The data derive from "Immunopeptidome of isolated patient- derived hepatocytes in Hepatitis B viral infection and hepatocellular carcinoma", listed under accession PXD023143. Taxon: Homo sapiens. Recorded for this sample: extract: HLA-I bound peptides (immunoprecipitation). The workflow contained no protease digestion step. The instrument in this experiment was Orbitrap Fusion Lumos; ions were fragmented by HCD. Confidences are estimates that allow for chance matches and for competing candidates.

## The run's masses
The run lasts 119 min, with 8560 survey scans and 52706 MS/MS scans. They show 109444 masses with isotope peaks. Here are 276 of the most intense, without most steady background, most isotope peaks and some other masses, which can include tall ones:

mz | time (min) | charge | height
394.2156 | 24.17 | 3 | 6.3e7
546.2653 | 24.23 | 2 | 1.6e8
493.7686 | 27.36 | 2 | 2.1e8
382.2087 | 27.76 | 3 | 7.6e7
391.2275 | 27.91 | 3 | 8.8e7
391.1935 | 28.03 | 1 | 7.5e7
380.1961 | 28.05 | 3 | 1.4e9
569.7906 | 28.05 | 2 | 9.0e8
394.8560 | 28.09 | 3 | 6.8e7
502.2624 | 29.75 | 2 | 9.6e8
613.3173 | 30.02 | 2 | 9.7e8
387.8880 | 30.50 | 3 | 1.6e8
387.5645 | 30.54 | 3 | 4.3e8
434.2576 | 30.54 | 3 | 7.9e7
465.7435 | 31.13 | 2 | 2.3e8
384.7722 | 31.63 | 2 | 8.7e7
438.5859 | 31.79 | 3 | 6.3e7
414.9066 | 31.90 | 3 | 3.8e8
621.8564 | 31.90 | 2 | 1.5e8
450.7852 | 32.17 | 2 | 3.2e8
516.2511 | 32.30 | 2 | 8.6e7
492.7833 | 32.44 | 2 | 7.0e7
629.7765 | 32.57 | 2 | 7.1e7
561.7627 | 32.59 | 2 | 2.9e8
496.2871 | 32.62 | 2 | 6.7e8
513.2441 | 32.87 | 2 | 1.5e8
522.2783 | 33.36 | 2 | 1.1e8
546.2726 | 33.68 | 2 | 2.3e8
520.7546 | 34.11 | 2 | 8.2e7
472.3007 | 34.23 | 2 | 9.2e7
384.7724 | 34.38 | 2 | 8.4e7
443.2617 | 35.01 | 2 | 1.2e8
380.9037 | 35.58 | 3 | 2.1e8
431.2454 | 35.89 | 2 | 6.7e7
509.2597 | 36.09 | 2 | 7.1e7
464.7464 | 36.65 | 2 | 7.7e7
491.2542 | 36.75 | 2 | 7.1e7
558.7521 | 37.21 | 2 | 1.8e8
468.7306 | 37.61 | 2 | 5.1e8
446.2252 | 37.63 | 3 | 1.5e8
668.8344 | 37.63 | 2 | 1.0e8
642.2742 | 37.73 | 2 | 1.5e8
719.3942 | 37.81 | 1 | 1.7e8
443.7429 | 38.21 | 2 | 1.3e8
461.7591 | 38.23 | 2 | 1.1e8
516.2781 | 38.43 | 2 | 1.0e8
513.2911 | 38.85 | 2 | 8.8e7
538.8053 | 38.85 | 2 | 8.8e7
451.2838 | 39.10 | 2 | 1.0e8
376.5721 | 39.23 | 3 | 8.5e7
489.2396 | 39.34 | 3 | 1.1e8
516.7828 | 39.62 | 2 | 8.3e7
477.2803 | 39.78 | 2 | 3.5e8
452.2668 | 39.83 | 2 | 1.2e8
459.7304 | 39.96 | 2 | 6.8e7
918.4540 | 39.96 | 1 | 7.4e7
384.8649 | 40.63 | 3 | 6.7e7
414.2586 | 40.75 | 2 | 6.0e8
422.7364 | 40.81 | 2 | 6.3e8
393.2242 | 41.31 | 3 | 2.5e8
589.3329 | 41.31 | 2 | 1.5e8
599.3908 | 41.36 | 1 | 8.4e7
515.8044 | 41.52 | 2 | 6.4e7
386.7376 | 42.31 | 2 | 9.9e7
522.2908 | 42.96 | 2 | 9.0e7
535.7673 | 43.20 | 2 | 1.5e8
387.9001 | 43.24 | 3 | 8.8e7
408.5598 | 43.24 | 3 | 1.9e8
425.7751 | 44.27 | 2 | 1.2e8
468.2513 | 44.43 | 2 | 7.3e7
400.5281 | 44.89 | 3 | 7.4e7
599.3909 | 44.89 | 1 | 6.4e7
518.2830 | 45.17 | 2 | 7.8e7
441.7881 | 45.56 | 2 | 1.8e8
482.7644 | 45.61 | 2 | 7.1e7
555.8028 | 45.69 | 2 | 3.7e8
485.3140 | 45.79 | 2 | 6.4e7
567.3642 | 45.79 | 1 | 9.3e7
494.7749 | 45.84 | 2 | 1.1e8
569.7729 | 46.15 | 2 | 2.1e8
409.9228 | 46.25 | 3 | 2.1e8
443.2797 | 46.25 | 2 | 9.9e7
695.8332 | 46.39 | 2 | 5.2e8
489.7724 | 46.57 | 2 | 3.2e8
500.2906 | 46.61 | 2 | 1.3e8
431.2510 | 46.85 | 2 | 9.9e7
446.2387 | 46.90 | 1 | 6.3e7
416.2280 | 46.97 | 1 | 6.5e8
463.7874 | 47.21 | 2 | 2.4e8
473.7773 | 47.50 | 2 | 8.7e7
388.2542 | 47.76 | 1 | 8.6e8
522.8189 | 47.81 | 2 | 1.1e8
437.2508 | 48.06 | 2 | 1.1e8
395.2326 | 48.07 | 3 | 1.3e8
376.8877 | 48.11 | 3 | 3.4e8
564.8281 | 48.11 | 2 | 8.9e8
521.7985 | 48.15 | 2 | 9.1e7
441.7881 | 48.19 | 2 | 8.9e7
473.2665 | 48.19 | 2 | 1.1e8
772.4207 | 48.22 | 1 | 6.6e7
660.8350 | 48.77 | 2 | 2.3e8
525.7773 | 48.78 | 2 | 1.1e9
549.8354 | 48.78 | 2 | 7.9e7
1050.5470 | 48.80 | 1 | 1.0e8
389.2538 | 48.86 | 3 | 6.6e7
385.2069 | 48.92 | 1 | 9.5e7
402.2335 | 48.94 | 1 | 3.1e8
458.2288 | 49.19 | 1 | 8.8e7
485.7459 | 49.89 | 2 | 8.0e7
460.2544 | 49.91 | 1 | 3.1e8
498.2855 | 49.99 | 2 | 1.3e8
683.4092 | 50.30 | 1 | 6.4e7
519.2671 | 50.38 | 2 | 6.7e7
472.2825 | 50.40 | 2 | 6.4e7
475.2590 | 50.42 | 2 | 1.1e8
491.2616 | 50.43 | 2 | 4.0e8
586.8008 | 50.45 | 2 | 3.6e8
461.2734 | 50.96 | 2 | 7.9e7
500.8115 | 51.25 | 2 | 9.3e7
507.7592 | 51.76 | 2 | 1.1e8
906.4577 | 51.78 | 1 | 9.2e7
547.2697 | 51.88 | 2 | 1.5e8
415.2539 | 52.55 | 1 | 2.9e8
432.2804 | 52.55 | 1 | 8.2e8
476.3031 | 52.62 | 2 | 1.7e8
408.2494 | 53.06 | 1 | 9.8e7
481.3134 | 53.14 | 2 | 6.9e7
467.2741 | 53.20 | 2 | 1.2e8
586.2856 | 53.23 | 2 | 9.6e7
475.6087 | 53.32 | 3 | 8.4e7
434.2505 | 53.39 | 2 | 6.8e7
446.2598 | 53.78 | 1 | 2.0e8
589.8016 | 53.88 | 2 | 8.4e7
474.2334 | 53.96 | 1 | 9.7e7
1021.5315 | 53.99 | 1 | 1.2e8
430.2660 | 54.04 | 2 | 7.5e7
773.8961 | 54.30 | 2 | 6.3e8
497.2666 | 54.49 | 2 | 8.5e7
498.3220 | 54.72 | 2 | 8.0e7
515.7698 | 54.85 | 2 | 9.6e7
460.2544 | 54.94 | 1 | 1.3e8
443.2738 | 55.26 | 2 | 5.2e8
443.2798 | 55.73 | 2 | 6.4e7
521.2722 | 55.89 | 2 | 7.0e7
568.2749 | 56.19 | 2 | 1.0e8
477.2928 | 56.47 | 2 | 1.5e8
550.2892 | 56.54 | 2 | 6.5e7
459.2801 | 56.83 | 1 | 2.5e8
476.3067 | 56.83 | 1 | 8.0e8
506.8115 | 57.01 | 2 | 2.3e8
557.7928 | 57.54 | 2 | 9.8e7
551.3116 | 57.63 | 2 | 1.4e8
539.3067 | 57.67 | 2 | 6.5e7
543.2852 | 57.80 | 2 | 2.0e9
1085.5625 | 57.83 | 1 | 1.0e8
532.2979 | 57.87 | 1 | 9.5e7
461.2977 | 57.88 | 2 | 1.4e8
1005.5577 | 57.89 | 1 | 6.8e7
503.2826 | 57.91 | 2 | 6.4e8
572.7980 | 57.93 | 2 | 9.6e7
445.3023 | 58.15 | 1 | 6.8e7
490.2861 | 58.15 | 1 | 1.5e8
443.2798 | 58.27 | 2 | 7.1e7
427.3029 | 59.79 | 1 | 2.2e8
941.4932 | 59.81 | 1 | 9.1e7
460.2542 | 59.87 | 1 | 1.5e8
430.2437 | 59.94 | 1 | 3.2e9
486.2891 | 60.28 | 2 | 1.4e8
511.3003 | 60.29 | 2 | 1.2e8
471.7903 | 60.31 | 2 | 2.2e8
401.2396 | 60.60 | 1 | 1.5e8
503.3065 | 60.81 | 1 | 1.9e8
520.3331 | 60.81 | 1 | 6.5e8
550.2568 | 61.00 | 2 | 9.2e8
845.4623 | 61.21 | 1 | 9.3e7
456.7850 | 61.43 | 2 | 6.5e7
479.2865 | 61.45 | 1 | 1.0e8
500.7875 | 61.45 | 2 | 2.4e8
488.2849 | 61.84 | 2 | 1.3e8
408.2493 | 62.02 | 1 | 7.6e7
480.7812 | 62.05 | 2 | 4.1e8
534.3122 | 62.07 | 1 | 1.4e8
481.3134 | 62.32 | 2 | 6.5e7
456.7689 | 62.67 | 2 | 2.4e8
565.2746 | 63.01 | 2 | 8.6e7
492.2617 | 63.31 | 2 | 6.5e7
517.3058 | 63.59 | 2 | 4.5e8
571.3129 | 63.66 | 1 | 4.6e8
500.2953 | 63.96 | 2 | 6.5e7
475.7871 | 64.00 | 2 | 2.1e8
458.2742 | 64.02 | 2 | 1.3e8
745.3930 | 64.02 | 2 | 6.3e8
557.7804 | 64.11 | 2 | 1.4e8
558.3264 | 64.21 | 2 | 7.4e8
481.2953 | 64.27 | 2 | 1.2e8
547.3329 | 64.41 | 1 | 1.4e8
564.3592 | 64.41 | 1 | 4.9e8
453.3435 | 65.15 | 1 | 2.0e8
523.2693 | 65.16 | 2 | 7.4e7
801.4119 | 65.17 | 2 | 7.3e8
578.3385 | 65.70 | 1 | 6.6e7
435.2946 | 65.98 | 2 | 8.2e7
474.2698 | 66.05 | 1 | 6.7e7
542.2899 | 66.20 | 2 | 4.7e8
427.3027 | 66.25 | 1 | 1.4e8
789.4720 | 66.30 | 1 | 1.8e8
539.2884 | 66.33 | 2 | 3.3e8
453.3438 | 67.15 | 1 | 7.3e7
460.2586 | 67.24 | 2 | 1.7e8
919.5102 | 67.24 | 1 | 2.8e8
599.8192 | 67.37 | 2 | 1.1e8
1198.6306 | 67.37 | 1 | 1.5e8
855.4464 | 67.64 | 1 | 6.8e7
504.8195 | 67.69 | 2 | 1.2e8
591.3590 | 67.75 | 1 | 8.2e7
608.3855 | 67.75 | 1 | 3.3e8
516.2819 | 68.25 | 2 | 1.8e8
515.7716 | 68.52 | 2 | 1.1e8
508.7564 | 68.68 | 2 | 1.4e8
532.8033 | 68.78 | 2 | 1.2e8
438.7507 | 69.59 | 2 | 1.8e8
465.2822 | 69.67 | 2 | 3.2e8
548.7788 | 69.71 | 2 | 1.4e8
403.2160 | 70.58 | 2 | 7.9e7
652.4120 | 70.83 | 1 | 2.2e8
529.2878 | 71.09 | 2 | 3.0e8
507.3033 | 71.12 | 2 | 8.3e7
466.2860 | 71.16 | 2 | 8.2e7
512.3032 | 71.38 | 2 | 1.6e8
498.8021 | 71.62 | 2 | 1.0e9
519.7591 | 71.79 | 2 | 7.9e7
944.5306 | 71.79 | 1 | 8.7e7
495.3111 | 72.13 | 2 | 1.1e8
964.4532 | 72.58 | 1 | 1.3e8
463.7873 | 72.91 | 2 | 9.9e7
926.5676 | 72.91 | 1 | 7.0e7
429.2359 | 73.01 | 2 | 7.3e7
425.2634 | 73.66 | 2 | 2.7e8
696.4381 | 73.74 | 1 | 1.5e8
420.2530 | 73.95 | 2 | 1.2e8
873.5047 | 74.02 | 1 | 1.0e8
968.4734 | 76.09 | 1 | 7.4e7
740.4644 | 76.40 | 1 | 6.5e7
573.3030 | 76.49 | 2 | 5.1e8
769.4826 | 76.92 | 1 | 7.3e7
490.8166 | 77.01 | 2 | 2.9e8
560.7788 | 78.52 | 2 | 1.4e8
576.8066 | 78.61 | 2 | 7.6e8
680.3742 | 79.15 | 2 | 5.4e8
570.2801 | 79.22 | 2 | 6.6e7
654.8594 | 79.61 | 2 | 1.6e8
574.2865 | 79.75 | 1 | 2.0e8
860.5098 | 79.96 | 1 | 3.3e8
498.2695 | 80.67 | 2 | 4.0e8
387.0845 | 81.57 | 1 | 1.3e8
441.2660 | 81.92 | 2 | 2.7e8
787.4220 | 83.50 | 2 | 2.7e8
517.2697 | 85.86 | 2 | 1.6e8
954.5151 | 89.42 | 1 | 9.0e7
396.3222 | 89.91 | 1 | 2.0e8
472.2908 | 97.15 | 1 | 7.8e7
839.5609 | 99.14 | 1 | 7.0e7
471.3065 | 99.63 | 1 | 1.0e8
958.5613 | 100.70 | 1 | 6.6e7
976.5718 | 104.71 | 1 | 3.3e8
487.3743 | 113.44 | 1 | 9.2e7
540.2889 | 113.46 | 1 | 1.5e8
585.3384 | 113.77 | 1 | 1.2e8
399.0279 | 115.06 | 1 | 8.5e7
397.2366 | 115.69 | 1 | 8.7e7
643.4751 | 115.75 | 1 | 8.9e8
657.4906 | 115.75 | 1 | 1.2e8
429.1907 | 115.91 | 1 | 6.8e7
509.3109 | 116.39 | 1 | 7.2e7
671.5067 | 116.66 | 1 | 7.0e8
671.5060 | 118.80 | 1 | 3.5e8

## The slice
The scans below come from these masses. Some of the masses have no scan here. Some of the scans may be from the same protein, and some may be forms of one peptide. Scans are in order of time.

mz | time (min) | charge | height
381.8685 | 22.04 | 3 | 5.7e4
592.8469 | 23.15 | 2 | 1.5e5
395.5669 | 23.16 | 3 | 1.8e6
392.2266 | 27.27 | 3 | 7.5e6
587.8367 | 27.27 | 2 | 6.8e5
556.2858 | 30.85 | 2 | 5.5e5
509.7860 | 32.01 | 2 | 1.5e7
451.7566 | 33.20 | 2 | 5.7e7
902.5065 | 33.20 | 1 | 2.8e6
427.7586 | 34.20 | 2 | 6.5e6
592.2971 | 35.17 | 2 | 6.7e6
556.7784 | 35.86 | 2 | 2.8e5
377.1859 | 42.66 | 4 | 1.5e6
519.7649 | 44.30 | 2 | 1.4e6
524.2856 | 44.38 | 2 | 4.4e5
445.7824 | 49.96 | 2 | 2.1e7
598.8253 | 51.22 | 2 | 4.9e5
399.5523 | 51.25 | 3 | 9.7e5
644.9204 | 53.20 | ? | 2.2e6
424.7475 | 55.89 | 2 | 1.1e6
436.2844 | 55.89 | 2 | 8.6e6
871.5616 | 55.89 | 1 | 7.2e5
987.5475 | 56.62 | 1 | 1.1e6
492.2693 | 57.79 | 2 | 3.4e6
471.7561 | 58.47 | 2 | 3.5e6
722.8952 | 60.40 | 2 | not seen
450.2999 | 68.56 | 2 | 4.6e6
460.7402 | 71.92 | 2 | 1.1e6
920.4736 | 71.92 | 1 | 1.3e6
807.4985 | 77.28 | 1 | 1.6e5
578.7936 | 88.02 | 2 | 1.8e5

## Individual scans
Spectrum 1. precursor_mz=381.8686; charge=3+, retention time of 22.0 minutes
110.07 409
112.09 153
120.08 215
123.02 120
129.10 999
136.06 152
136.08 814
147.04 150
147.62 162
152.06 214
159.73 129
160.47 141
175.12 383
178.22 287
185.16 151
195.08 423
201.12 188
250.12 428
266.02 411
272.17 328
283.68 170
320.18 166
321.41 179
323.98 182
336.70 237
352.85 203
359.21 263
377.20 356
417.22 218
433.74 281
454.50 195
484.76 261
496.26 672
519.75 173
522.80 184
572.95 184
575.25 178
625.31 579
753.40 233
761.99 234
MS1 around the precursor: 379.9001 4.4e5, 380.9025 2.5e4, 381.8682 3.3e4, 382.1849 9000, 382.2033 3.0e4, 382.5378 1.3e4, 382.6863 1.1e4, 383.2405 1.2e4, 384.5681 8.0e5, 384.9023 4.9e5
ID: NYIKEHSPR
Assignment confidence: high
Alternative assignments: none in contention
Assignments: 110.07 (H immonium), 112.09 (R-17 immonium), 136.08 (Y immonium), 175.12 (y_1), 250.12 (a_2), 272.17 (y_2), 359.21 (y_3), 377.20 (y_6(2+)), 433.74 (y_7(2+)), 496.26 (y_4), 625.31 (y_5), 753.40 (y_6)

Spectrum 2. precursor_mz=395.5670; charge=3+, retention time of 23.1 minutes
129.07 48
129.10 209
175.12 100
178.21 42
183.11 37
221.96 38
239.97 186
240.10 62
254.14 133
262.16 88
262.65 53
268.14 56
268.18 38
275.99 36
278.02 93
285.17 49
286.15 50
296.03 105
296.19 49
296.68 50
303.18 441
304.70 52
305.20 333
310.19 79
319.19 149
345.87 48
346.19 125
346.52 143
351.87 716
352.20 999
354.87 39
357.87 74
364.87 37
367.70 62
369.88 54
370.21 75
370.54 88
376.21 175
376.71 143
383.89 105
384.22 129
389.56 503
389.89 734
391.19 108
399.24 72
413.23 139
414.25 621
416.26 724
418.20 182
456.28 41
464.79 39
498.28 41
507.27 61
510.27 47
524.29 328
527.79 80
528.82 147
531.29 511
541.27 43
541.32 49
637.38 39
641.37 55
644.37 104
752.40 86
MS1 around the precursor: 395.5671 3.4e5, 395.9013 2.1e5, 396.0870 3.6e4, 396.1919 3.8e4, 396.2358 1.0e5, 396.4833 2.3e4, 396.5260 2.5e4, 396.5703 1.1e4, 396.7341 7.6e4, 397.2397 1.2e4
ID: QQRKIDQRI
Assignment confidence: high
Alternative assignments: none in contention
Assignments: 240.10 (b_2-17), 262.16 (b_4-18(2+)), 262.65 (b_4-17(2+)), 285.17 (int QR), 319.19 (b_5-17(2+)), 376.21 (b_6-18(2+)), 376.71 (b_6-17(2+)), 389.56 (parent-18(3+)), 389.89 (parent-17(3+)), 399.24 (y_3-17), 413.23 (b_3), 416.26 (y_3), 456.28 (y_7-17(2+)), 464.79 (y_7(2+)), 524.29 (b_4-17), 528.82 (y_8(2+)), 531.29 (y_4), 541.32 (b_4), 637.38 (b_5-17), 644.37 (y_5), 752.40 (b_6-17)

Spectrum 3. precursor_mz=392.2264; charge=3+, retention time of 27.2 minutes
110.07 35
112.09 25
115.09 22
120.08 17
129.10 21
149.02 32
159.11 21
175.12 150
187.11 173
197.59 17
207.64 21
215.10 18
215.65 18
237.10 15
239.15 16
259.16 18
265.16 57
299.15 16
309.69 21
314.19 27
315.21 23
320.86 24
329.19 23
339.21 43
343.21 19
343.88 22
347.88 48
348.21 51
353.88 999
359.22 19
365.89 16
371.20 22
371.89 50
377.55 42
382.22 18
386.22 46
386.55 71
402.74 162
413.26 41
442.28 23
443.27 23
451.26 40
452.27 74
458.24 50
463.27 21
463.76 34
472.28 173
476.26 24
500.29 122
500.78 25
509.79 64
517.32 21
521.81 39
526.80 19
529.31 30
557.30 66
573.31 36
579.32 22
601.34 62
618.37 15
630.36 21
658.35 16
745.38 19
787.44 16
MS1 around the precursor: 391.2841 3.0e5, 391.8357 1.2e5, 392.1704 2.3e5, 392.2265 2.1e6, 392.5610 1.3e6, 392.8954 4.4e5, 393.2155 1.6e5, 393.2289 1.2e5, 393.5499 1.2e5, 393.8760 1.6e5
ID: DVRSVTSVRR
Assignment confidence: high
Alternative assignments: none in contention
Assignments: 112.09 (R-17 immonium), 175.12 (y_1), 187.11 (a_2), 215.10 (b_2), 215.65 (y_3(2+)), 259.16 (y_4(2+)), 309.69 (y_5(2+)), 314.19 (y_2-17), 320.86 (y_8(3+)), 343.21 (a_3), 353.88 (y_9(3+)), 359.22 (y_6(2+)), 371.20 (b_3), 386.22 (parent-18(3+)), 386.55 (parent-17(3+)), 402.74 (y_7(2+)), 413.26 (y_3-17), 458.24 (b_4), 472.28 (y_8-17(2+)), 500.29 (y_4-17), 500.78 (b_9(2+)), 517.32 (y_4), 521.81 (y_9-17(2+)), 529.31 (a_5), 557.30 (b_5), 601.34 (y_5-17), 618.37 (y_5), 630.36 (a_6), 658.35 (b_6), 745.38 (b_7), 787.44 (y_7-17)

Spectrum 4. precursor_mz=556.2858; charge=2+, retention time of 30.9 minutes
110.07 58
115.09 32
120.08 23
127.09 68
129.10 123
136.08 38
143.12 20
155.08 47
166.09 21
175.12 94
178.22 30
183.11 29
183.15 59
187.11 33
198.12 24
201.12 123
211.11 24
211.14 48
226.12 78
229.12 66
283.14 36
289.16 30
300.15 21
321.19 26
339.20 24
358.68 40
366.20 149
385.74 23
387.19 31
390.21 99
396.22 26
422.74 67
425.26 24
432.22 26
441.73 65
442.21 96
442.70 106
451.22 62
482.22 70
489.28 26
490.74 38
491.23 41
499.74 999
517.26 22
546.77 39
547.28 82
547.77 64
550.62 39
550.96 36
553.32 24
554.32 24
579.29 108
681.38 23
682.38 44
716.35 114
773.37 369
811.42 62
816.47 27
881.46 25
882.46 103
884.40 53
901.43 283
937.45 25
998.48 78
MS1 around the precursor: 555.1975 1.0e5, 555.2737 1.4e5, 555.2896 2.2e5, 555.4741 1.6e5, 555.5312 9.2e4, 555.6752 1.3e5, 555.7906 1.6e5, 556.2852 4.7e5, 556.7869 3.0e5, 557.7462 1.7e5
ID: LPQGHFQER
Assignment confidence: high
Alternative assignments: none in contention
Assignments: 110.07 (H immonium), 120.08 (F immonium), 175.12 (y_1), 183.15 (a_2), 198.12 (int PQ-28), 211.14 (b_2), 226.12 (int PQ), 283.14 (int PQG), 321.19 (b_3-18), 339.20 (b_3), 358.68 (y_5(2+)), 387.19 (y_6(2+)), 396.22 (b_4), 432.22 (y_3), 442.21 (y_7-18(2+)), 442.70 (y_7-17(2+)), 451.22 (y_7(2+)), 490.74 (y_8-18(2+)), 491.23 (y_8-17(2+)), 499.74 (y_8(2+)), 547.28 (parent-18(2+)), 547.77 (parent-17(2+)), 579.29 (y_4), 716.35 (y_5), 773.37 (y_6), 884.40 (y_7-17), 901.43 (y_7), 937.45 (b_8), 998.48 (y_8)

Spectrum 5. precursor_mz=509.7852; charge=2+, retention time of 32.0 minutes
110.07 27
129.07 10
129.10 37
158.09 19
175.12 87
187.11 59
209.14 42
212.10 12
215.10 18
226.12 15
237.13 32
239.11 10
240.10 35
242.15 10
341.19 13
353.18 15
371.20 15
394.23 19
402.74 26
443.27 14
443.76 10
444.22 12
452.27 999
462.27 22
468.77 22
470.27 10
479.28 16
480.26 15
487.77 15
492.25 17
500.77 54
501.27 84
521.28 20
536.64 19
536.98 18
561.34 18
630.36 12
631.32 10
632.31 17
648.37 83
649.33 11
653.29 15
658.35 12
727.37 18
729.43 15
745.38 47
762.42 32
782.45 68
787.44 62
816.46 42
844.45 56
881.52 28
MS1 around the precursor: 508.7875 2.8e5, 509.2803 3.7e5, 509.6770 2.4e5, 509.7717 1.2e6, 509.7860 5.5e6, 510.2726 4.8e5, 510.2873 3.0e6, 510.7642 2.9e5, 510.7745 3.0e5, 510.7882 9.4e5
Relative to scan 3, the neutral mass is about 156.10 Da lighter. Recurring here: scan 3's b_2, b_3, b_6, b_7 and y_1. Moved by the same mass: scan 3's y_5 to 462.27 (y_4 here).
ID: DVRSVTSVR
Assignment confidence: high
Alternative assignments: none in contention
Assignments: 158.09 (y_1-17), 175.12 (y_1), 187.11 (a_2), 215.10 (b_2), 371.20 (b_3), 394.23 (y_7-17(2+)), 402.74 (y_7(2+)), 443.27 (y_8-18(2+)), 443.76 (y_8-17(2+)), 452.27 (y_8(2+)), 462.27 (y_4), 501.27 (parent-17(2+)), 561.34 (y_5), 630.36 (y_6-18), 648.37 (y_6), 658.35 (b_6), 727.37 (b_7-18), 745.38 (b_7), 787.44 (y_7-17), 816.46 (a_8), 844.45 (b_8)

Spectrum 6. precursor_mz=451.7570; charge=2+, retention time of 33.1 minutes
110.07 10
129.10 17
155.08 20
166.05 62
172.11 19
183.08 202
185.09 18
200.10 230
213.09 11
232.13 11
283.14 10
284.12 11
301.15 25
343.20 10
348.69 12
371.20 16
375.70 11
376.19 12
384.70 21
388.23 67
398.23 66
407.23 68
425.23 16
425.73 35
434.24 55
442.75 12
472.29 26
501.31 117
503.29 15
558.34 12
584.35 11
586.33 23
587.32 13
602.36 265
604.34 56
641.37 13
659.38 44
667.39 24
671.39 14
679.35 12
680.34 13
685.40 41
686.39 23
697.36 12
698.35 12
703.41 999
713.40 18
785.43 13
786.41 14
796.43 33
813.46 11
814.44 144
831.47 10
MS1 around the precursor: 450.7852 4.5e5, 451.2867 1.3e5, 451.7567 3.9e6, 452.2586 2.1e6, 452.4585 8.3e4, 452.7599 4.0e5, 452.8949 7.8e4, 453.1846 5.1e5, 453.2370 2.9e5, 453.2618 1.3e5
ID: AQTTLRNV
Assignment confidence: high
Alternative assignments: none in contention
Assignments: 172.11 (a_2), 183.08 (b_2-17), 200.10 (b_2), 232.13 (y_2), 283.14 (b_3-18), 284.12 (b_3-17), 301.15 (b_3), 343.20 (y_6-18(2+)), 371.20 (y_3-17), 384.70 (b_7-17(2+)), 388.23 (y_3), 407.23 (y_7-18(2+)), 442.75 (parent-18(2+)), 472.29 (int TTLR), 501.31 (y_4), 584.35 (y_5-18), 602.36 (y_5), 671.39 (b_6), 685.40 (y_6-18), 686.39 (y_6-17), 703.41 (y_6), 785.43 (b_7), 813.46 (y_7-18), 814.44 (y_7-17), 831.47 (y_7)

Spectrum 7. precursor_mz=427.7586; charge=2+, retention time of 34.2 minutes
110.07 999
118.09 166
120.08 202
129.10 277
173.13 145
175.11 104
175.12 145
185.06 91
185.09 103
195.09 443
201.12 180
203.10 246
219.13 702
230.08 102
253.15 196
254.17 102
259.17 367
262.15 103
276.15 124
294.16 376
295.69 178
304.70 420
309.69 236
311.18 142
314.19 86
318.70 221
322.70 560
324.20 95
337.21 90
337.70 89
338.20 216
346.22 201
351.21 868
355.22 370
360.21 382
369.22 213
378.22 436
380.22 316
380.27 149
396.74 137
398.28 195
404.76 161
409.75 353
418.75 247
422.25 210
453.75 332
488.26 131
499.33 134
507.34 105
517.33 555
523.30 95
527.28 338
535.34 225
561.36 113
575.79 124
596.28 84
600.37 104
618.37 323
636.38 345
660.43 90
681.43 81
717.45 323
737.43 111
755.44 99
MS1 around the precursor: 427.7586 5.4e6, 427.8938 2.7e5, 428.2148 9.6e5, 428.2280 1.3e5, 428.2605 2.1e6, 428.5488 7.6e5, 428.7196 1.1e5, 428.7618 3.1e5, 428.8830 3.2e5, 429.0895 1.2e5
ID: HGVKLTTV
Assignment confidence: high
Alternative assignments: none in contention
Assignments: 110.07 (H immonium), 118.09 (y_1), 175.11 (int TT-28), 185.09 (int TT-18), 195.09 (b_2), 201.12 (y_2-18), 203.10 (int TT), 219.13 (y_2), 259.17 (b_5-18(2+)), 276.15 (b_3-18), 294.16 (b_3), 309.69 (b_6-18(2+)), 318.70 (b_6(2+)), 360.21 (b_7-18(2+)), 369.22 (b_7(2+)), 398.28 (int GVKL), 418.75 (parent-18(2+)), 422.25 (b_4), 507.34 (a_5), 517.33 (b_5-18), 535.34 (b_5), 561.36 (y_5), 618.37 (b_6-18), 636.38 (b_6), 660.43 (y_6), 717.45 (y_7), 737.43 (b_7)

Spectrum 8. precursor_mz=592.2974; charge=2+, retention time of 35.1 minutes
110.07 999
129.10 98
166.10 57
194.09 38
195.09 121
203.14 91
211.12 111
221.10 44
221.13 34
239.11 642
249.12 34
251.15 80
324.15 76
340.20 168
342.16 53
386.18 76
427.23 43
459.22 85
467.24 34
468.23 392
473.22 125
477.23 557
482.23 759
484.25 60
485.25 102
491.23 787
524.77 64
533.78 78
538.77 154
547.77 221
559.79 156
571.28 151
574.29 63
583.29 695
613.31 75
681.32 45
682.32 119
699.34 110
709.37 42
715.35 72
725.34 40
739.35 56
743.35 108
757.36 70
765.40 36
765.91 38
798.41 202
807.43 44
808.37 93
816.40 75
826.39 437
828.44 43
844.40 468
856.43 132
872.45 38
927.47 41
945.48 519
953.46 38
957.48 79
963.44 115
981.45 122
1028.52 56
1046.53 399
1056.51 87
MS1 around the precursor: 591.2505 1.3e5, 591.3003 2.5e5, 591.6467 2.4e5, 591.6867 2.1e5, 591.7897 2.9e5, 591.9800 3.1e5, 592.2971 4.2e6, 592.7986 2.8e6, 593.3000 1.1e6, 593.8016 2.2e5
ID: HTFVQSGSHLA
Assignment confidence: high
Alternative assignments: none in contention
Assignments: 110.07 (H immonium), 203.14 (y_2), 211.12 (a_2), 221.10 (b_2-18), 221.13 (int TF-28), 239.11 (b_2), 249.12 (int TF), 251.15 (int HL), 340.20 (y_3), 342.16 (b_6-17(2+)), 386.18 (b_3), 427.23 (y_4), 467.24 (b_4-18), 482.23 (b_9-18(2+)), 484.25 (y_5), 485.25 (b_4), 491.23 (b_9(2+)), 538.77 (b_10-18(2+)), 547.77 (b_10(2+)), 571.28 (y_6), 583.29 (parent-18(2+)), 613.31 (b_5), 699.34 (y_7), 739.35 (b_7-18), 757.36 (b_7), 798.41 (y_8), 816.40 (a_8), 826.39 (b_8-18), 844.40 (b_8), 927.47 (y_9-18), 945.48 (y_9), 953.46 (a_9), 963.44 (b_9-18), 981.45 (b_9), 1028.52 (y_10-18), 1046.53 (y_10)

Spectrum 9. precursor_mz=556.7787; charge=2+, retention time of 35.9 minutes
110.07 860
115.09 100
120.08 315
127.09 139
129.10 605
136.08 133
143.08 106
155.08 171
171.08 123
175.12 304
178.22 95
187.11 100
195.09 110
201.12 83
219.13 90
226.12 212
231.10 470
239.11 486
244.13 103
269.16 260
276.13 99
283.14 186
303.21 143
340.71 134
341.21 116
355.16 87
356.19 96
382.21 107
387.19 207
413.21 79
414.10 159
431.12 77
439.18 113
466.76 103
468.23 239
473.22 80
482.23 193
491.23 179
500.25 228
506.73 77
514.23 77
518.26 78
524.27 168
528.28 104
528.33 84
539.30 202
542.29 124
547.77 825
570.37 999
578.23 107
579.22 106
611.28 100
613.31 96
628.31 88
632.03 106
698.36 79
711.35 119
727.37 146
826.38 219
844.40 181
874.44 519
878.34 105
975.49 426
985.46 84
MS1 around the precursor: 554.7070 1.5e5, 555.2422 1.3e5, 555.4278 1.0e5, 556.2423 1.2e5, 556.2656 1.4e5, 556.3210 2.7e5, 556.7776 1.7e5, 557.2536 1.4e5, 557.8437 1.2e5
Relative to scan 8, the neutral mass is about 71.04 Da lighter. Recurring here: that scan's b_2, b_5, b_8 and b_9(2+). Moved by the same mass: that scan's y_3 to 269.16 (y_2 here), y_4 to 356.19 (y_3 here), y_5 to 413.21 (y_4 here), y_6 to 500.25 (y_5 here), y_7 to 628.31 (y_6 here).
ID: HTFVQSGSHL
Assignment confidence: high
Alternative assignments: none in contention
Assignments: 110.07 (H immonium), 120.08 (F immonium), 239.11 (b_2), 269.16 (y_2), 356.19 (y_3), 413.21 (y_4), 482.23 (b_9-18(2+)), 491.23 (b_9(2+)), 500.25 (y_5), 547.77 (parent-18(2+)), 611.28 (y_6-17), 613.31 (b_5), 628.31 (y_6), 727.37 (y_7), 826.38 (b_8-18), 844.40 (b_8), 874.44 (y_8), 975.49 (y_9)

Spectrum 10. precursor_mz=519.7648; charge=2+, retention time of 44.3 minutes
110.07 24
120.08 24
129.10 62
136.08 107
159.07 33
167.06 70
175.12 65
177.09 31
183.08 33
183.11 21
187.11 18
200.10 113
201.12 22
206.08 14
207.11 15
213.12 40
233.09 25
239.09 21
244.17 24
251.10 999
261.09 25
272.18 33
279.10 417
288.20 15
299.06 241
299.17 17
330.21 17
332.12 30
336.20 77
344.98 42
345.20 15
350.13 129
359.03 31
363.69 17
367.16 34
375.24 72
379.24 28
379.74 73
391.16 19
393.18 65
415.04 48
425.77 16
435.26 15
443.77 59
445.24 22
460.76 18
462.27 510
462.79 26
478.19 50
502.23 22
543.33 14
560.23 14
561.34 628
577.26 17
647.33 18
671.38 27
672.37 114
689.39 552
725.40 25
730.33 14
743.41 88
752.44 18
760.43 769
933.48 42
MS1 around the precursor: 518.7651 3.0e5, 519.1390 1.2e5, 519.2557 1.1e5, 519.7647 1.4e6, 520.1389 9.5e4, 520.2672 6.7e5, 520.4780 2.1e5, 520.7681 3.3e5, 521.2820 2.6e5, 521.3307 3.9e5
ID: DYAQVSSLR
Assignment confidence: high
Alternative assignments: none in contention
Assignments: 136.08 (Y immonium), 175.12 (y_1), 183.11 (int SL-18), 187.11 (int VS), 200.10 (int AQ), 201.12 (int SL), 251.10 (a_2), 261.09 (b_2-18), 279.10 (b_2), 288.20 (y_2), 299.17 (int AQV), 332.12 (b_3-18), 336.20 (y_6-18(2+)), 345.20 (y_6(2+)), 350.13 (b_3), 375.24 (y_3), 445.24 (y_4-17), 462.27 (y_4), 478.19 (b_4), 543.33 (y_5-18), 560.23 (b_5-17), 561.34 (y_5), 577.26 (b_5), 671.38 (y_6-18), 672.37 (y_6-17), 689.39 (y_6), 743.41 (y_7-17), 760.43 (y_7)

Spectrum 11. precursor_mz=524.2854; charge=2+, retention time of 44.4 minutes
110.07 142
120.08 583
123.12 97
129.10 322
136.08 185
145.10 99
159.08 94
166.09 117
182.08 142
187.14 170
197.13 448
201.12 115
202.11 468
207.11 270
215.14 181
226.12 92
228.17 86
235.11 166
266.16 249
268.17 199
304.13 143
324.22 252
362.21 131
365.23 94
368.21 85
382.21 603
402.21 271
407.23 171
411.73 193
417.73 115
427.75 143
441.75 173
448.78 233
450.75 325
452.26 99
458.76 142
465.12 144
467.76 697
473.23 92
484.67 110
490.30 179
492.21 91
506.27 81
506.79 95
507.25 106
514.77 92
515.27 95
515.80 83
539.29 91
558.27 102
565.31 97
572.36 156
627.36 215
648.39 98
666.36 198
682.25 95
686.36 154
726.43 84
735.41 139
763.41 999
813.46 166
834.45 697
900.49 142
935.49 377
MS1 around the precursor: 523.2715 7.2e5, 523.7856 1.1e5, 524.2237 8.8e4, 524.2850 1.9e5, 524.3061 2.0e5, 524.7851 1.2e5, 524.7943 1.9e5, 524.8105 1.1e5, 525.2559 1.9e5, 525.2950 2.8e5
ID: FSSVHKPVF
Assignment confidence: high
Alternative assignments: none in contention
Assignments: 110.07 (H immonium), 120.08 (F immonium), 166.09 (y_1), 207.11 (a_2), 235.11 (b_2), 304.13 (b_3-18), 362.21 (y_3), 365.23 (int VHK), 407.23 (y_7(2+)), 441.75 (b_8(2+)), 450.75 (y_8(2+)), 452.26 (int SVHK), 490.30 (y_4), 558.27 (b_5), 627.36 (y_5), 686.36 (b_6), 726.43 (y_6), 813.46 (y_7), 900.49 (y_8)

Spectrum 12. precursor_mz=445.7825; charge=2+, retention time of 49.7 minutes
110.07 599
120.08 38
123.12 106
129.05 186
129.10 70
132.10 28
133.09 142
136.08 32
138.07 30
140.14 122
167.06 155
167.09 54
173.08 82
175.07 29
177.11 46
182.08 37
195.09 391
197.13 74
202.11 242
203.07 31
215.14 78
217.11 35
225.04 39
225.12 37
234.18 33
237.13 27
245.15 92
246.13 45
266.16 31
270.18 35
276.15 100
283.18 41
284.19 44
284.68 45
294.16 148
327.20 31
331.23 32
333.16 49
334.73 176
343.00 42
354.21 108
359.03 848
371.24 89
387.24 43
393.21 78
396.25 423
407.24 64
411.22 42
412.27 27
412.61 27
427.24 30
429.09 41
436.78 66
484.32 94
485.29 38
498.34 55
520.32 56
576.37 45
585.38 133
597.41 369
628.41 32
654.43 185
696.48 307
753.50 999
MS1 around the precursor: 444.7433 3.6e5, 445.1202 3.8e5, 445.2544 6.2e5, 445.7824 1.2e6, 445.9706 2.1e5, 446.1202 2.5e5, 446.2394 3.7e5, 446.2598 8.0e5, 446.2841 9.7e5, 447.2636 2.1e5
ID: HGVILPRV
Assignment confidence: high
Alternative assignments: none in contention
Assignments: 110.07 (H immonium), 167.09 (a_2), 195.09 (b_2), 266.16 (a_3), 270.18 (int GVI), 276.15 (b_3-18), 294.16 (b_3), 354.21 (y_3-17), 371.24 (y_3), 387.24 (b_7(2+)), 407.24 (b_4), 436.78 (parent-18(2+)), 484.32 (y_4), 520.32 (b_5), 597.41 (y_5), 696.48 (y_6), 753.50 (y_7)

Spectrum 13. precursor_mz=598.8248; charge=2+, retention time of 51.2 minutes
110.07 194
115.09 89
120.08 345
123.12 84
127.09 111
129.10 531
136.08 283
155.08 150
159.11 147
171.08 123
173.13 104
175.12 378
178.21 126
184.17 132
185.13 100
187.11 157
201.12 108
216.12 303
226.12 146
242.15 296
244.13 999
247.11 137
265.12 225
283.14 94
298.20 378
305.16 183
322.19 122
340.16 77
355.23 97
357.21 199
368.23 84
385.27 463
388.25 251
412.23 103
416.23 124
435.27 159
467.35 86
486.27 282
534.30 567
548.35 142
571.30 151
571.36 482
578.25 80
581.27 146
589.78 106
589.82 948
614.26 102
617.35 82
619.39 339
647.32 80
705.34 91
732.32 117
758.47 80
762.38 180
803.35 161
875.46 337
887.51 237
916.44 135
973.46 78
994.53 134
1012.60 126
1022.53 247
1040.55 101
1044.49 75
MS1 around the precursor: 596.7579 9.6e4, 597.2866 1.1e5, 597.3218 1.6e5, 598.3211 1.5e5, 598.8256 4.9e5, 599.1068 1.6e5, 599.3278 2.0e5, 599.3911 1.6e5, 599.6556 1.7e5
ID: EYERAIIFR
Assignment confidence: high
Alternative assignments: none in contention
Assignments: 120.08 (F immonium), 136.08 (Y immonium), 175.12 (y_1), 265.12 (a_2), 305.16 (y_2-17), 322.19 (y_2), 388.25 (y_6(2+)), 435.27 (y_3), 534.30 (y_8(2+)), 548.35 (y_4), 578.25 (b_4), 589.82 (parent-18(2+)), 619.39 (y_5), 758.47 (y_6-17), 762.38 (b_6), 875.46 (b_7), 887.51 (y_7-17), 994.53 (a_8), 1022.53 (b_8)

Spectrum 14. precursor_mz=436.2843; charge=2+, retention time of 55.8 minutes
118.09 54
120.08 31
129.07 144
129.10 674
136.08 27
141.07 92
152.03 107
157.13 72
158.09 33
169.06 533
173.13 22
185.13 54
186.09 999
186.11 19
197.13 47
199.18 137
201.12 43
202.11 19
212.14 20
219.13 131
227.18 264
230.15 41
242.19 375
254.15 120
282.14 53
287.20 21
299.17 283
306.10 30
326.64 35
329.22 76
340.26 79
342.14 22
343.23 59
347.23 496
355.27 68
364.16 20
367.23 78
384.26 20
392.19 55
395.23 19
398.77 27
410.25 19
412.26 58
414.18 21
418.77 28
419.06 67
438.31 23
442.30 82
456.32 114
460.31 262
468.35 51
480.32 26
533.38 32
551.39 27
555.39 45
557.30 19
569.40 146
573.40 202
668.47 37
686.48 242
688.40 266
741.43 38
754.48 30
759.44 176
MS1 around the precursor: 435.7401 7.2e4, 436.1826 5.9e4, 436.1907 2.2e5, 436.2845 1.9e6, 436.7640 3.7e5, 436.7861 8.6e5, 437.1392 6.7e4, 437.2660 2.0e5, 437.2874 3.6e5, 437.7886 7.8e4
ID: GQLLIKTV
Assignment confidence: high
Alternative assignments: none in contention
Assignments: 118.09 (y_1), 158.09 (a_2), 169.06 (b_2-17), 186.09 (b_2), 199.18 (int LL-28), 201.12 (y_2-18), 212.14 (int KT-18), 219.13 (y_2), 227.18 (int LL), 230.15 (int KT), 242.19 (int IK), 282.14 (b_3-17), 287.20 (y_5(2+)), 299.17 (b_3), 329.22 (y_3-18), 340.26 (int LLI), 343.23 (int IKT), 347.23 (y_3), 355.27 (int LIK), 384.26 (a_4), 395.23 (b_4-17), 398.77 (y_7-18(2+)), 412.26 (b_4), 442.30 (y_4-18), 456.32 (int LIKT), 460.31 (y_4), 468.35 (int LLIK), 555.39 (y_5-18), 573.40 (y_5), 668.47 (y_6-18), 686.48 (y_6), 754.48 (b_7)

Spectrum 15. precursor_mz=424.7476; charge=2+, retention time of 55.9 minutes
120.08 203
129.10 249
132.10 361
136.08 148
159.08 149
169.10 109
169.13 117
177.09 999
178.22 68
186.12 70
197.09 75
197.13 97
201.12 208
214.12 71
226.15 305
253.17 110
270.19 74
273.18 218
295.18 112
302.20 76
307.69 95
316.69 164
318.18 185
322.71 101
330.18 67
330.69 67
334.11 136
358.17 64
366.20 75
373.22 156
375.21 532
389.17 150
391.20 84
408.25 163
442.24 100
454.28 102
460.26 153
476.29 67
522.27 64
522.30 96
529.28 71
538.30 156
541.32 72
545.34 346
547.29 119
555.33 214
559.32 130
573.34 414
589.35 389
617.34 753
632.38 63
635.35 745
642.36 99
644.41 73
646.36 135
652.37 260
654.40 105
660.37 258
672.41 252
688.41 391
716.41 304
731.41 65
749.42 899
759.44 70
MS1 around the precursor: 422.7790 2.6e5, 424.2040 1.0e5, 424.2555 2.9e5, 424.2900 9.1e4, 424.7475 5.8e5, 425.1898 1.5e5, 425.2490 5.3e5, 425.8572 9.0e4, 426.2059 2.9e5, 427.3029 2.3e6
ID: VPKFSISA
Assignment confidence: high
Alternative assignments: none in contention
Assignments: 120.08 (F immonium), 159.08 (y_2-18), 169.13 (a_2), 177.09 (y_2), 197.13 (b_2), 366.20 (y_7-18(2+)), 373.22 (int PKF), 375.21 (y_7(2+)), 454.28 (b_4-18), 460.26 (int PKFS), 476.29 (int KFSI), 541.32 (b_5-18), 559.32 (b_5), 573.34 (int PKFSI), 644.41 (a_6), 652.37 (y_6), 654.40 (b_6-18), 660.37 (int PKFSIS), 672.41 (b_6), 731.41 (y_7-18), 749.42 (y_7), 759.44 (b_7)

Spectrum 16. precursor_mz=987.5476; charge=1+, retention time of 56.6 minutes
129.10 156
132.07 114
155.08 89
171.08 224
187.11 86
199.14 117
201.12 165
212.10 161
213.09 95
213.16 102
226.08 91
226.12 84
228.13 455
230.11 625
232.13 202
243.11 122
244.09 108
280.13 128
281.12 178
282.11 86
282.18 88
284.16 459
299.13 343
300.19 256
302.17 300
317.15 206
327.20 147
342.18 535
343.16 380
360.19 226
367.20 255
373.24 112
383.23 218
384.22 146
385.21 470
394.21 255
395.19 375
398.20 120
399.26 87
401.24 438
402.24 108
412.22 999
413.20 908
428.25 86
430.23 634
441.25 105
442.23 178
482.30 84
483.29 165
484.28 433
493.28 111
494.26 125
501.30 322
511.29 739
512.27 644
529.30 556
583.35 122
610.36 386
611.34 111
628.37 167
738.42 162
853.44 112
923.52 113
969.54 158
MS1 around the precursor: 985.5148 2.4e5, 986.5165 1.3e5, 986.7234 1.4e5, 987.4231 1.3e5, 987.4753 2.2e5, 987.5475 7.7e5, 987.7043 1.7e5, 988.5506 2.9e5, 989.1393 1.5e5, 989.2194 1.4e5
ID: QTSLVVQNV
Assignment confidence: high
Alternative assignments: none in contention
Assignments: 199.14 (int VV), 201.12 (int SL), 213.16 (int LV), 228.13 (int VQ), 230.11 (b_2), 232.13 (y_2), 243.11 (int QN), 282.18 (int SLV-18), 284.16 (int TSL-18), 300.19 (int SLV), 302.17 (int TSL), 317.15 (b_3), 327.20 (int VVQ), 342.18 (y_3-18), 360.19 (y_3), 399.26 (int SLVV), 401.24 (int TSLV), 402.24 (a_4), 412.22 (b_4-18), 413.20 (b_4-17), 430.23 (b_4), 441.25 (y_4-18), 442.23 (y_4-17), 501.30 (a_5), 511.29 (b_5-18), 512.27 (b_5-17), 529.30 (b_5), 610.36 (b_6-18), 611.34 (b_6-17), 628.37 (b_6), 738.42 (b_7-18), 853.44 (b_8-17), 969.54 (parent-18)

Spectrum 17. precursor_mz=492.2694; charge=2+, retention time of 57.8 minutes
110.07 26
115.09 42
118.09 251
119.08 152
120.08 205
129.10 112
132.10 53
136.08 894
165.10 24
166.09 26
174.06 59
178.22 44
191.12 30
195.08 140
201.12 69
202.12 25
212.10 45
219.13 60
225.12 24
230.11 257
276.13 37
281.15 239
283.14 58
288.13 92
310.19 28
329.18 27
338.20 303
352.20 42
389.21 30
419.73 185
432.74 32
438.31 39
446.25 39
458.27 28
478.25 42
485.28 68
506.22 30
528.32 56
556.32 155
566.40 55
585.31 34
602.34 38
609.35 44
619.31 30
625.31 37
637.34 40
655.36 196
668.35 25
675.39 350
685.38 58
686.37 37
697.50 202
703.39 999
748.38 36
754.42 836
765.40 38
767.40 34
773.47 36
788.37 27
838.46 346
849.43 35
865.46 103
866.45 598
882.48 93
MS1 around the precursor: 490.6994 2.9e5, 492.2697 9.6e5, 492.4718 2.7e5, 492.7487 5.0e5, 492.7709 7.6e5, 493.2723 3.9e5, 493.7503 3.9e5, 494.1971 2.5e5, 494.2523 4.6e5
ID: TQVRAFYV
Assignment confidence: high
Alternative assignments: none in contention
Assignments: 118.09 (y_1), 120.08 (F immonium), 136.08 (Y immonium), 202.12 (a_2), 212.10 (b_2-18), 230.11 (b_2), 281.15 (y_2), 329.18 (b_3), 352.20 (b_6(2+)), 485.28 (b_4), 528.32 (a_5), 556.32 (b_5), 655.36 (y_5), 675.39 (a_6), 685.38 (b_6-18), 686.37 (b_6-17), 703.39 (b_6), 754.42 (y_6), 838.46 (a_7), 849.43 (b_7-17), 865.46 (y_7-17), 866.45 (b_7), 882.48 (y_7)

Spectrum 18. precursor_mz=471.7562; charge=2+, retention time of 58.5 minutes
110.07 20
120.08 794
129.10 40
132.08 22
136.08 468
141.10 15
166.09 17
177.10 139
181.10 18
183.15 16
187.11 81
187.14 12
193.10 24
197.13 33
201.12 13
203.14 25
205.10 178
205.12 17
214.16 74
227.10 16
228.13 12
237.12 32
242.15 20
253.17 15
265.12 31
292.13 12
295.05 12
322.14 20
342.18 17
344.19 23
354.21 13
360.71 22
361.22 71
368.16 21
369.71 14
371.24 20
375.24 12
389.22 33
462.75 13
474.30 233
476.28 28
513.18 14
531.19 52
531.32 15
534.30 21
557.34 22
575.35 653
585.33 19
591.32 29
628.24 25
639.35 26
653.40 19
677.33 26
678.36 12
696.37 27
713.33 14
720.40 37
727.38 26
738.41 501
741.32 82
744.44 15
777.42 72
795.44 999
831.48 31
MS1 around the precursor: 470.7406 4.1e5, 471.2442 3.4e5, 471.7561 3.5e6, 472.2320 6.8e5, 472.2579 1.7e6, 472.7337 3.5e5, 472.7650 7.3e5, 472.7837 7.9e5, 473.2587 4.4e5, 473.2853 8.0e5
ID: FGYTLRSV
Assignment confidence: high
Alternative assignments: none in contention
Assignments: 120.08 (F immonium), 136.08 (Y immonium), 177.10 (a_2), 187.11 (y_2-18), 205.10 (b_2), 205.12 (y_2), 237.12 (int YT-28), 265.12 (int YT), 322.14 (int GYT), 344.19 (y_3-17), 360.71 (y_6-18(2+)), 361.22 (y_3), 368.16 (b_3), 369.71 (y_6(2+)), 371.24 (int TLR), 389.22 (y_7-18(2+)), 462.75 (parent-18(2+)), 474.30 (y_4), 534.30 (int YTLR), 557.34 (y_5-18), 575.35 (y_5), 720.40 (y_6-18), 738.41 (y_6), 777.42 (y_7-18), 795.44 (y_7)

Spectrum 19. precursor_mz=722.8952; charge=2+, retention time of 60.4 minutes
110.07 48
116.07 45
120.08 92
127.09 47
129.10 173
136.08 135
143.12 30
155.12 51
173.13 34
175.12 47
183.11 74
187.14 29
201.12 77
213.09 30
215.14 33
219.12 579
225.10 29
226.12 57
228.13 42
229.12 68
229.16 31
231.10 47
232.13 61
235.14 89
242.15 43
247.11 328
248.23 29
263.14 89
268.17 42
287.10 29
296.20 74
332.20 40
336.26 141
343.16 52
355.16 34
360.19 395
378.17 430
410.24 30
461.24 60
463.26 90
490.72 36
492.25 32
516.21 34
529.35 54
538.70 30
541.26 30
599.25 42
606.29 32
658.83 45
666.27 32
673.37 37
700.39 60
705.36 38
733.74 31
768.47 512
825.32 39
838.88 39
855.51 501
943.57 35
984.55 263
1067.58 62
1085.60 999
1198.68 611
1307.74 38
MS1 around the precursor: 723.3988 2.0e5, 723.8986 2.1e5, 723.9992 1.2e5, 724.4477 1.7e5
ID: M(+15.99)VITESPAALQLR
Assignment confidence: high
Alternative assignments: none in contention
Assignments: 175.12 (y_1), 183.11 (b_2-64), 187.14 (int IT-28), 213.09 (int TE-18), 215.14 (int IT), 219.12 (a_2), 231.10 (int TE), 242.15 (int LQ), 247.11 (b_2), 296.20 (b_3-64), 332.20 (a_3), 360.19 (b_3), 461.24 (b_4), 529.35 (y_4), 768.47 (y_7), 855.51 (y_8), 984.55 (y_9), 1067.58 (y_10-18), 1085.60 (y_10), 1198.68 (y_11)

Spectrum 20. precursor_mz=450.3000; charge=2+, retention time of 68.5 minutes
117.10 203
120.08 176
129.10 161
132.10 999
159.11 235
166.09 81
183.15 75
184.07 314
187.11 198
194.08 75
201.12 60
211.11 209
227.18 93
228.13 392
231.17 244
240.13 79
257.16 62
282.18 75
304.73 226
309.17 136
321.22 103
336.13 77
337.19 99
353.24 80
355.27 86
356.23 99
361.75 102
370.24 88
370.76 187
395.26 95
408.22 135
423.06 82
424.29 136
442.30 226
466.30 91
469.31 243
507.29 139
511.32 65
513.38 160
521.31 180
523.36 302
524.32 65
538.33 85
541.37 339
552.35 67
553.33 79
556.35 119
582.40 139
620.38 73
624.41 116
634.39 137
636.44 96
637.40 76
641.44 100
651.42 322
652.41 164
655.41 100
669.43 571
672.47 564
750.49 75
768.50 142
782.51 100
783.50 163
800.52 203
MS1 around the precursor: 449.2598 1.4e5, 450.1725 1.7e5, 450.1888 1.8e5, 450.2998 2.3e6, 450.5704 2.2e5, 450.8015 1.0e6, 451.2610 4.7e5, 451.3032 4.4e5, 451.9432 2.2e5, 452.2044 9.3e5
ID: VQKLSLVL
Assignment confidence: medium
Alternative assignments: VQKLLSVL [very low]
Different peptides fit this precursor.
Assignments for the first candidate: 132.10 (y_1), 201.12 (int LS), 211.11 (b_2-17), 228.13 (b_2), 231.17 (y_2), 257.16 (int QK), 356.23 (b_3), 370.24 (int QKL), 442.30 (int KLSL), 469.31 (b_4), 538.33 (b_5-18), 556.35 (b_5), 641.44 (a_6), 651.42 (b_6-18), 652.41 (b_6-17), 669.43 (b_6), 672.47 (y_6), 750.49 (b_7-18), 768.50 (b_7), 782.51 (y_7-18), 783.50 (y_7-17), 800.52 (y_7)

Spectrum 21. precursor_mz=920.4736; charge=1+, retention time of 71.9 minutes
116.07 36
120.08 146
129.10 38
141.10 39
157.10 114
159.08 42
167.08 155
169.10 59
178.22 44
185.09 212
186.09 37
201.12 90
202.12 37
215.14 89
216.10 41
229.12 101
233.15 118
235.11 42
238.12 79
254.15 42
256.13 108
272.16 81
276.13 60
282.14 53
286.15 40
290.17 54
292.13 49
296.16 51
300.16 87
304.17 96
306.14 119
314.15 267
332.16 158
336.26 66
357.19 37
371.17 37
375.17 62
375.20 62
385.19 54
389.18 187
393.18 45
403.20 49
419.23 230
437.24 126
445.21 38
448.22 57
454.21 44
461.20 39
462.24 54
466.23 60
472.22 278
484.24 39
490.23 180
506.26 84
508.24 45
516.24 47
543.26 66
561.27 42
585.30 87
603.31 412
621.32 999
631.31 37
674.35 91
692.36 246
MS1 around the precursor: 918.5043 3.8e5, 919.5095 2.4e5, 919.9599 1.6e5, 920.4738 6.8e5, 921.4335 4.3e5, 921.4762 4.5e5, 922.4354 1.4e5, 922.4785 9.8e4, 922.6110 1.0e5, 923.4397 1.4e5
ID: EVAPSFGTL
Assignment confidence: high
Alternative assignments: none in contention
Assignments: 120.08 (F immonium), 141.10 (int AP-28), 157.10 (int PS-28), 159.08 (int GT), 167.08 (int PS-18), 169.10 (int AP), 185.09 (int PS), 201.12 (a_2), 215.14 (y_2-18), 229.12 (b_2), 233.15 (y_2), 235.11 (int SF), 238.12 (int APS-18), 256.13 (int APS), 272.16 (a_3), 290.17 (y_3), 292.13 (int SFG), 300.16 (b_3), 306.14 (int FGT), 314.15 (int PSF-18), 332.16 (int PSF), 389.18 (int PSFG), 393.18 (int SFGT), 403.20 (int APSF), 419.23 (y_4-18), 437.24 (y_4), 466.23 (b_5-18), 484.24 (b_5), 490.23 (int PSFGT), 506.26 (y_5-18), 603.31 (y_6-18), 621.32 (y_6), 631.31 (b_6), 674.35 (y_7-18), 692.36 (y_7)

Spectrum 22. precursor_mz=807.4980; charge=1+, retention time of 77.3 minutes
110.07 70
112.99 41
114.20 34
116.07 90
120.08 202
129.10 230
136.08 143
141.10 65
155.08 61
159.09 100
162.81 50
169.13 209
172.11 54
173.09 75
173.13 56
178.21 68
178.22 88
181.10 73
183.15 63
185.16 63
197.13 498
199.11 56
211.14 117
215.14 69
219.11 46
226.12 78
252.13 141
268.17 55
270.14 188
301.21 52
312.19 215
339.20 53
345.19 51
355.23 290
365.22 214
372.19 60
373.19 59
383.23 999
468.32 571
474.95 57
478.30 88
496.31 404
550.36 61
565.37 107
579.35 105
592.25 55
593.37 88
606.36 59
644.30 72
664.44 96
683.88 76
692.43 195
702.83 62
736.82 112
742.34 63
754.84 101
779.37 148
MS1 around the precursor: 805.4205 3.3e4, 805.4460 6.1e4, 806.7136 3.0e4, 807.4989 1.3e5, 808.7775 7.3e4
ID: TLPAVPLP
Assignment confidence: medium
Alternative assignments: TLPAIPVP [very low]
Different peptides fit this precursor.
Assignments for the first candidate: 116.07 (y_1), 211.14 (y_2-18), 215.14 (b_2), 268.17 (int PAV), 312.19 (b_3), 355.23 (a_4), 365.22 (b_4-18), 383.23 (b_4), 478.30 (int PAVPL), 496.31 (y_5), 579.35 (b_6), 593.37 (y_6), 664.44 (a_7), 692.43 (b_7)

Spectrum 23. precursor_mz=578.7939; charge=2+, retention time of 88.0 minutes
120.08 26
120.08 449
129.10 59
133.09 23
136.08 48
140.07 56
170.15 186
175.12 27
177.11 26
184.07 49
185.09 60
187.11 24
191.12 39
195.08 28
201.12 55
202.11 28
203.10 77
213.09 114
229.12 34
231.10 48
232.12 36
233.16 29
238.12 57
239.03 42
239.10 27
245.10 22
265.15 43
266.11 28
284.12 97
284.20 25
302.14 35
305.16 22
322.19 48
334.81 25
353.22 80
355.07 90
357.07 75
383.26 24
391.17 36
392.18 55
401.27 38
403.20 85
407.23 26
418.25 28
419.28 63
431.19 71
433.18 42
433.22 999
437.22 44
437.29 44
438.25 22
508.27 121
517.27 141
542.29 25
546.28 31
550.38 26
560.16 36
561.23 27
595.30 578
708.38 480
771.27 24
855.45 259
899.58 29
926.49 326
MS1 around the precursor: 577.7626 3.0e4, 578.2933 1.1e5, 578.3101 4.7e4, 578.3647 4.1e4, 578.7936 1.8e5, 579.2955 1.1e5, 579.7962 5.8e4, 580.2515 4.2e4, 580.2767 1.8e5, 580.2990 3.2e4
ID: ETAFLSWFR
Assignment confidence: high
Alternative assignments: none in contention
Assignments: 120.08 (F immonium), 175.12 (y_1), 201.12 (int LS), 203.10 (a_2), 213.09 (b_2-18), 231.10 (b_2), 284.12 (b_3-18), 302.14 (b_3), 305.16 (y_2-17), 322.19 (y_2), 431.19 (b_4-18), 508.27 (y_3), 595.30 (y_4), 708.38 (y_5), 855.45 (y_6), 926.49 (y_7)

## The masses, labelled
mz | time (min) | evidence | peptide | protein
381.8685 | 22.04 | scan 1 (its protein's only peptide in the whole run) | NYIKEHSPR | FAM199X (rests on one peptide)
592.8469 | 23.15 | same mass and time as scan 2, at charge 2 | QQRKIDQRI | MTMR10
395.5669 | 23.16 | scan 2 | QQRKIDQRI | MTMR10
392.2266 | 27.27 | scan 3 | DVRSVTSVRR | SLX9
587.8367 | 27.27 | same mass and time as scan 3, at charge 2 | DVRSVTSVRR | SLX9
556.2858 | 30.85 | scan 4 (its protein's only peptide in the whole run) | LPQGHFQER | TTF2 (rests on one peptide)
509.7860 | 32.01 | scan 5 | DVRSVTSVR | SLX9
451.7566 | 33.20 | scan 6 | AQTTLRNV | STOM (or a close relative)
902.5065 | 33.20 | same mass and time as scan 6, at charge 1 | AQTTLRNV | STOM (or a close relative)
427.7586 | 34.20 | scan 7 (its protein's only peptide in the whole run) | HGVKLTTV | HAGH (rests on one peptide)
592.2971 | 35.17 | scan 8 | HTFVQSGSHLA | CAT
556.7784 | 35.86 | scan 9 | HTFVQSGSHL | CAT
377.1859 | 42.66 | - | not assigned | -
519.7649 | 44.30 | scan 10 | DYAQVSSLR | RAVER2
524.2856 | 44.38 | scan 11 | FSSVHKPVF | RAVER2
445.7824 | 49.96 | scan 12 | HGVILPRV | MTMR10
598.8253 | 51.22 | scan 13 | EYERAIIFR | STOM
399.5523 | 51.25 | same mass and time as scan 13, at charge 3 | EYERAIIFR | STOM
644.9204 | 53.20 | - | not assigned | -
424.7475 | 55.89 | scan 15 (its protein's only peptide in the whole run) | VPKFSISA | SERPINA7 (rests on one peptide)
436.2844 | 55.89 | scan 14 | GQLLIKTV | NUP188
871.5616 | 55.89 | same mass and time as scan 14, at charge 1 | GQLLIKTV | NUP188
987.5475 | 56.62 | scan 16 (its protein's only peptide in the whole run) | QTSLVVQNV | SLC40A1 (rests on one peptide)
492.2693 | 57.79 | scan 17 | TQVRAFYV | CAT
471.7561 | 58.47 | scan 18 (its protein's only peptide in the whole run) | FGYTLRSV | SERPIND1 (rests on one peptide)
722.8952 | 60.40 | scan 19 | M(+15.99)VITESPAALQLR | STOM
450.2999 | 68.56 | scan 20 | VQKLSLVL (uncertain) | -
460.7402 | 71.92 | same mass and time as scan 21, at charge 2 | EVAPSFGTL | NUP188
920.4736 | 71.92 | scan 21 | EVAPSFGTL | NUP188
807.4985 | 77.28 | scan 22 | TLPAVPLP (uncertain) | -
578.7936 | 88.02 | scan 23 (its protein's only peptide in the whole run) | ETAFLSWFR | TMEM160 (rests on one peptide)

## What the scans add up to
- Scans 2 and 12: 2 peptides of Myotubularin-related protein 10 (MTMR10, Q9NXD2). These scans cover residues 305-313 and 642-649 of its 777 residues.
- Scans 3 and 5: 2 peptides of Ribosome biogenesis protein SLX9 homolog (SLX9, Q9NSI2). These scans cover residues 70-79 of its 230 residues.
- Scans 6, 13 and 19: 3 peptides of Stomatin (STOM, P27105). These scans cover residues 59-67, 147-154 and 239-251 of its 288 residues. 1 of the peptides could also come from a close relative.
- Scans 8, 9 and 17: 3 peptides of Catalase (CAT, P04040). These scans cover residues 441-448 and 510-520 of its 527 residues.
- Scans 10 and 11: 2 peptides of Ribonucleoprotein PTB-binding 2 (RAVER2, Q9HCJ3). These scans cover residues 252-260 and 640-648 of its 691 residues.
- Scans 14 and 21: 2 peptides of Nucleoporin NUP188 (NUP188, Q5SRE5). These scans cover residues 807-814 and 1602-1610 of its 1749 residues.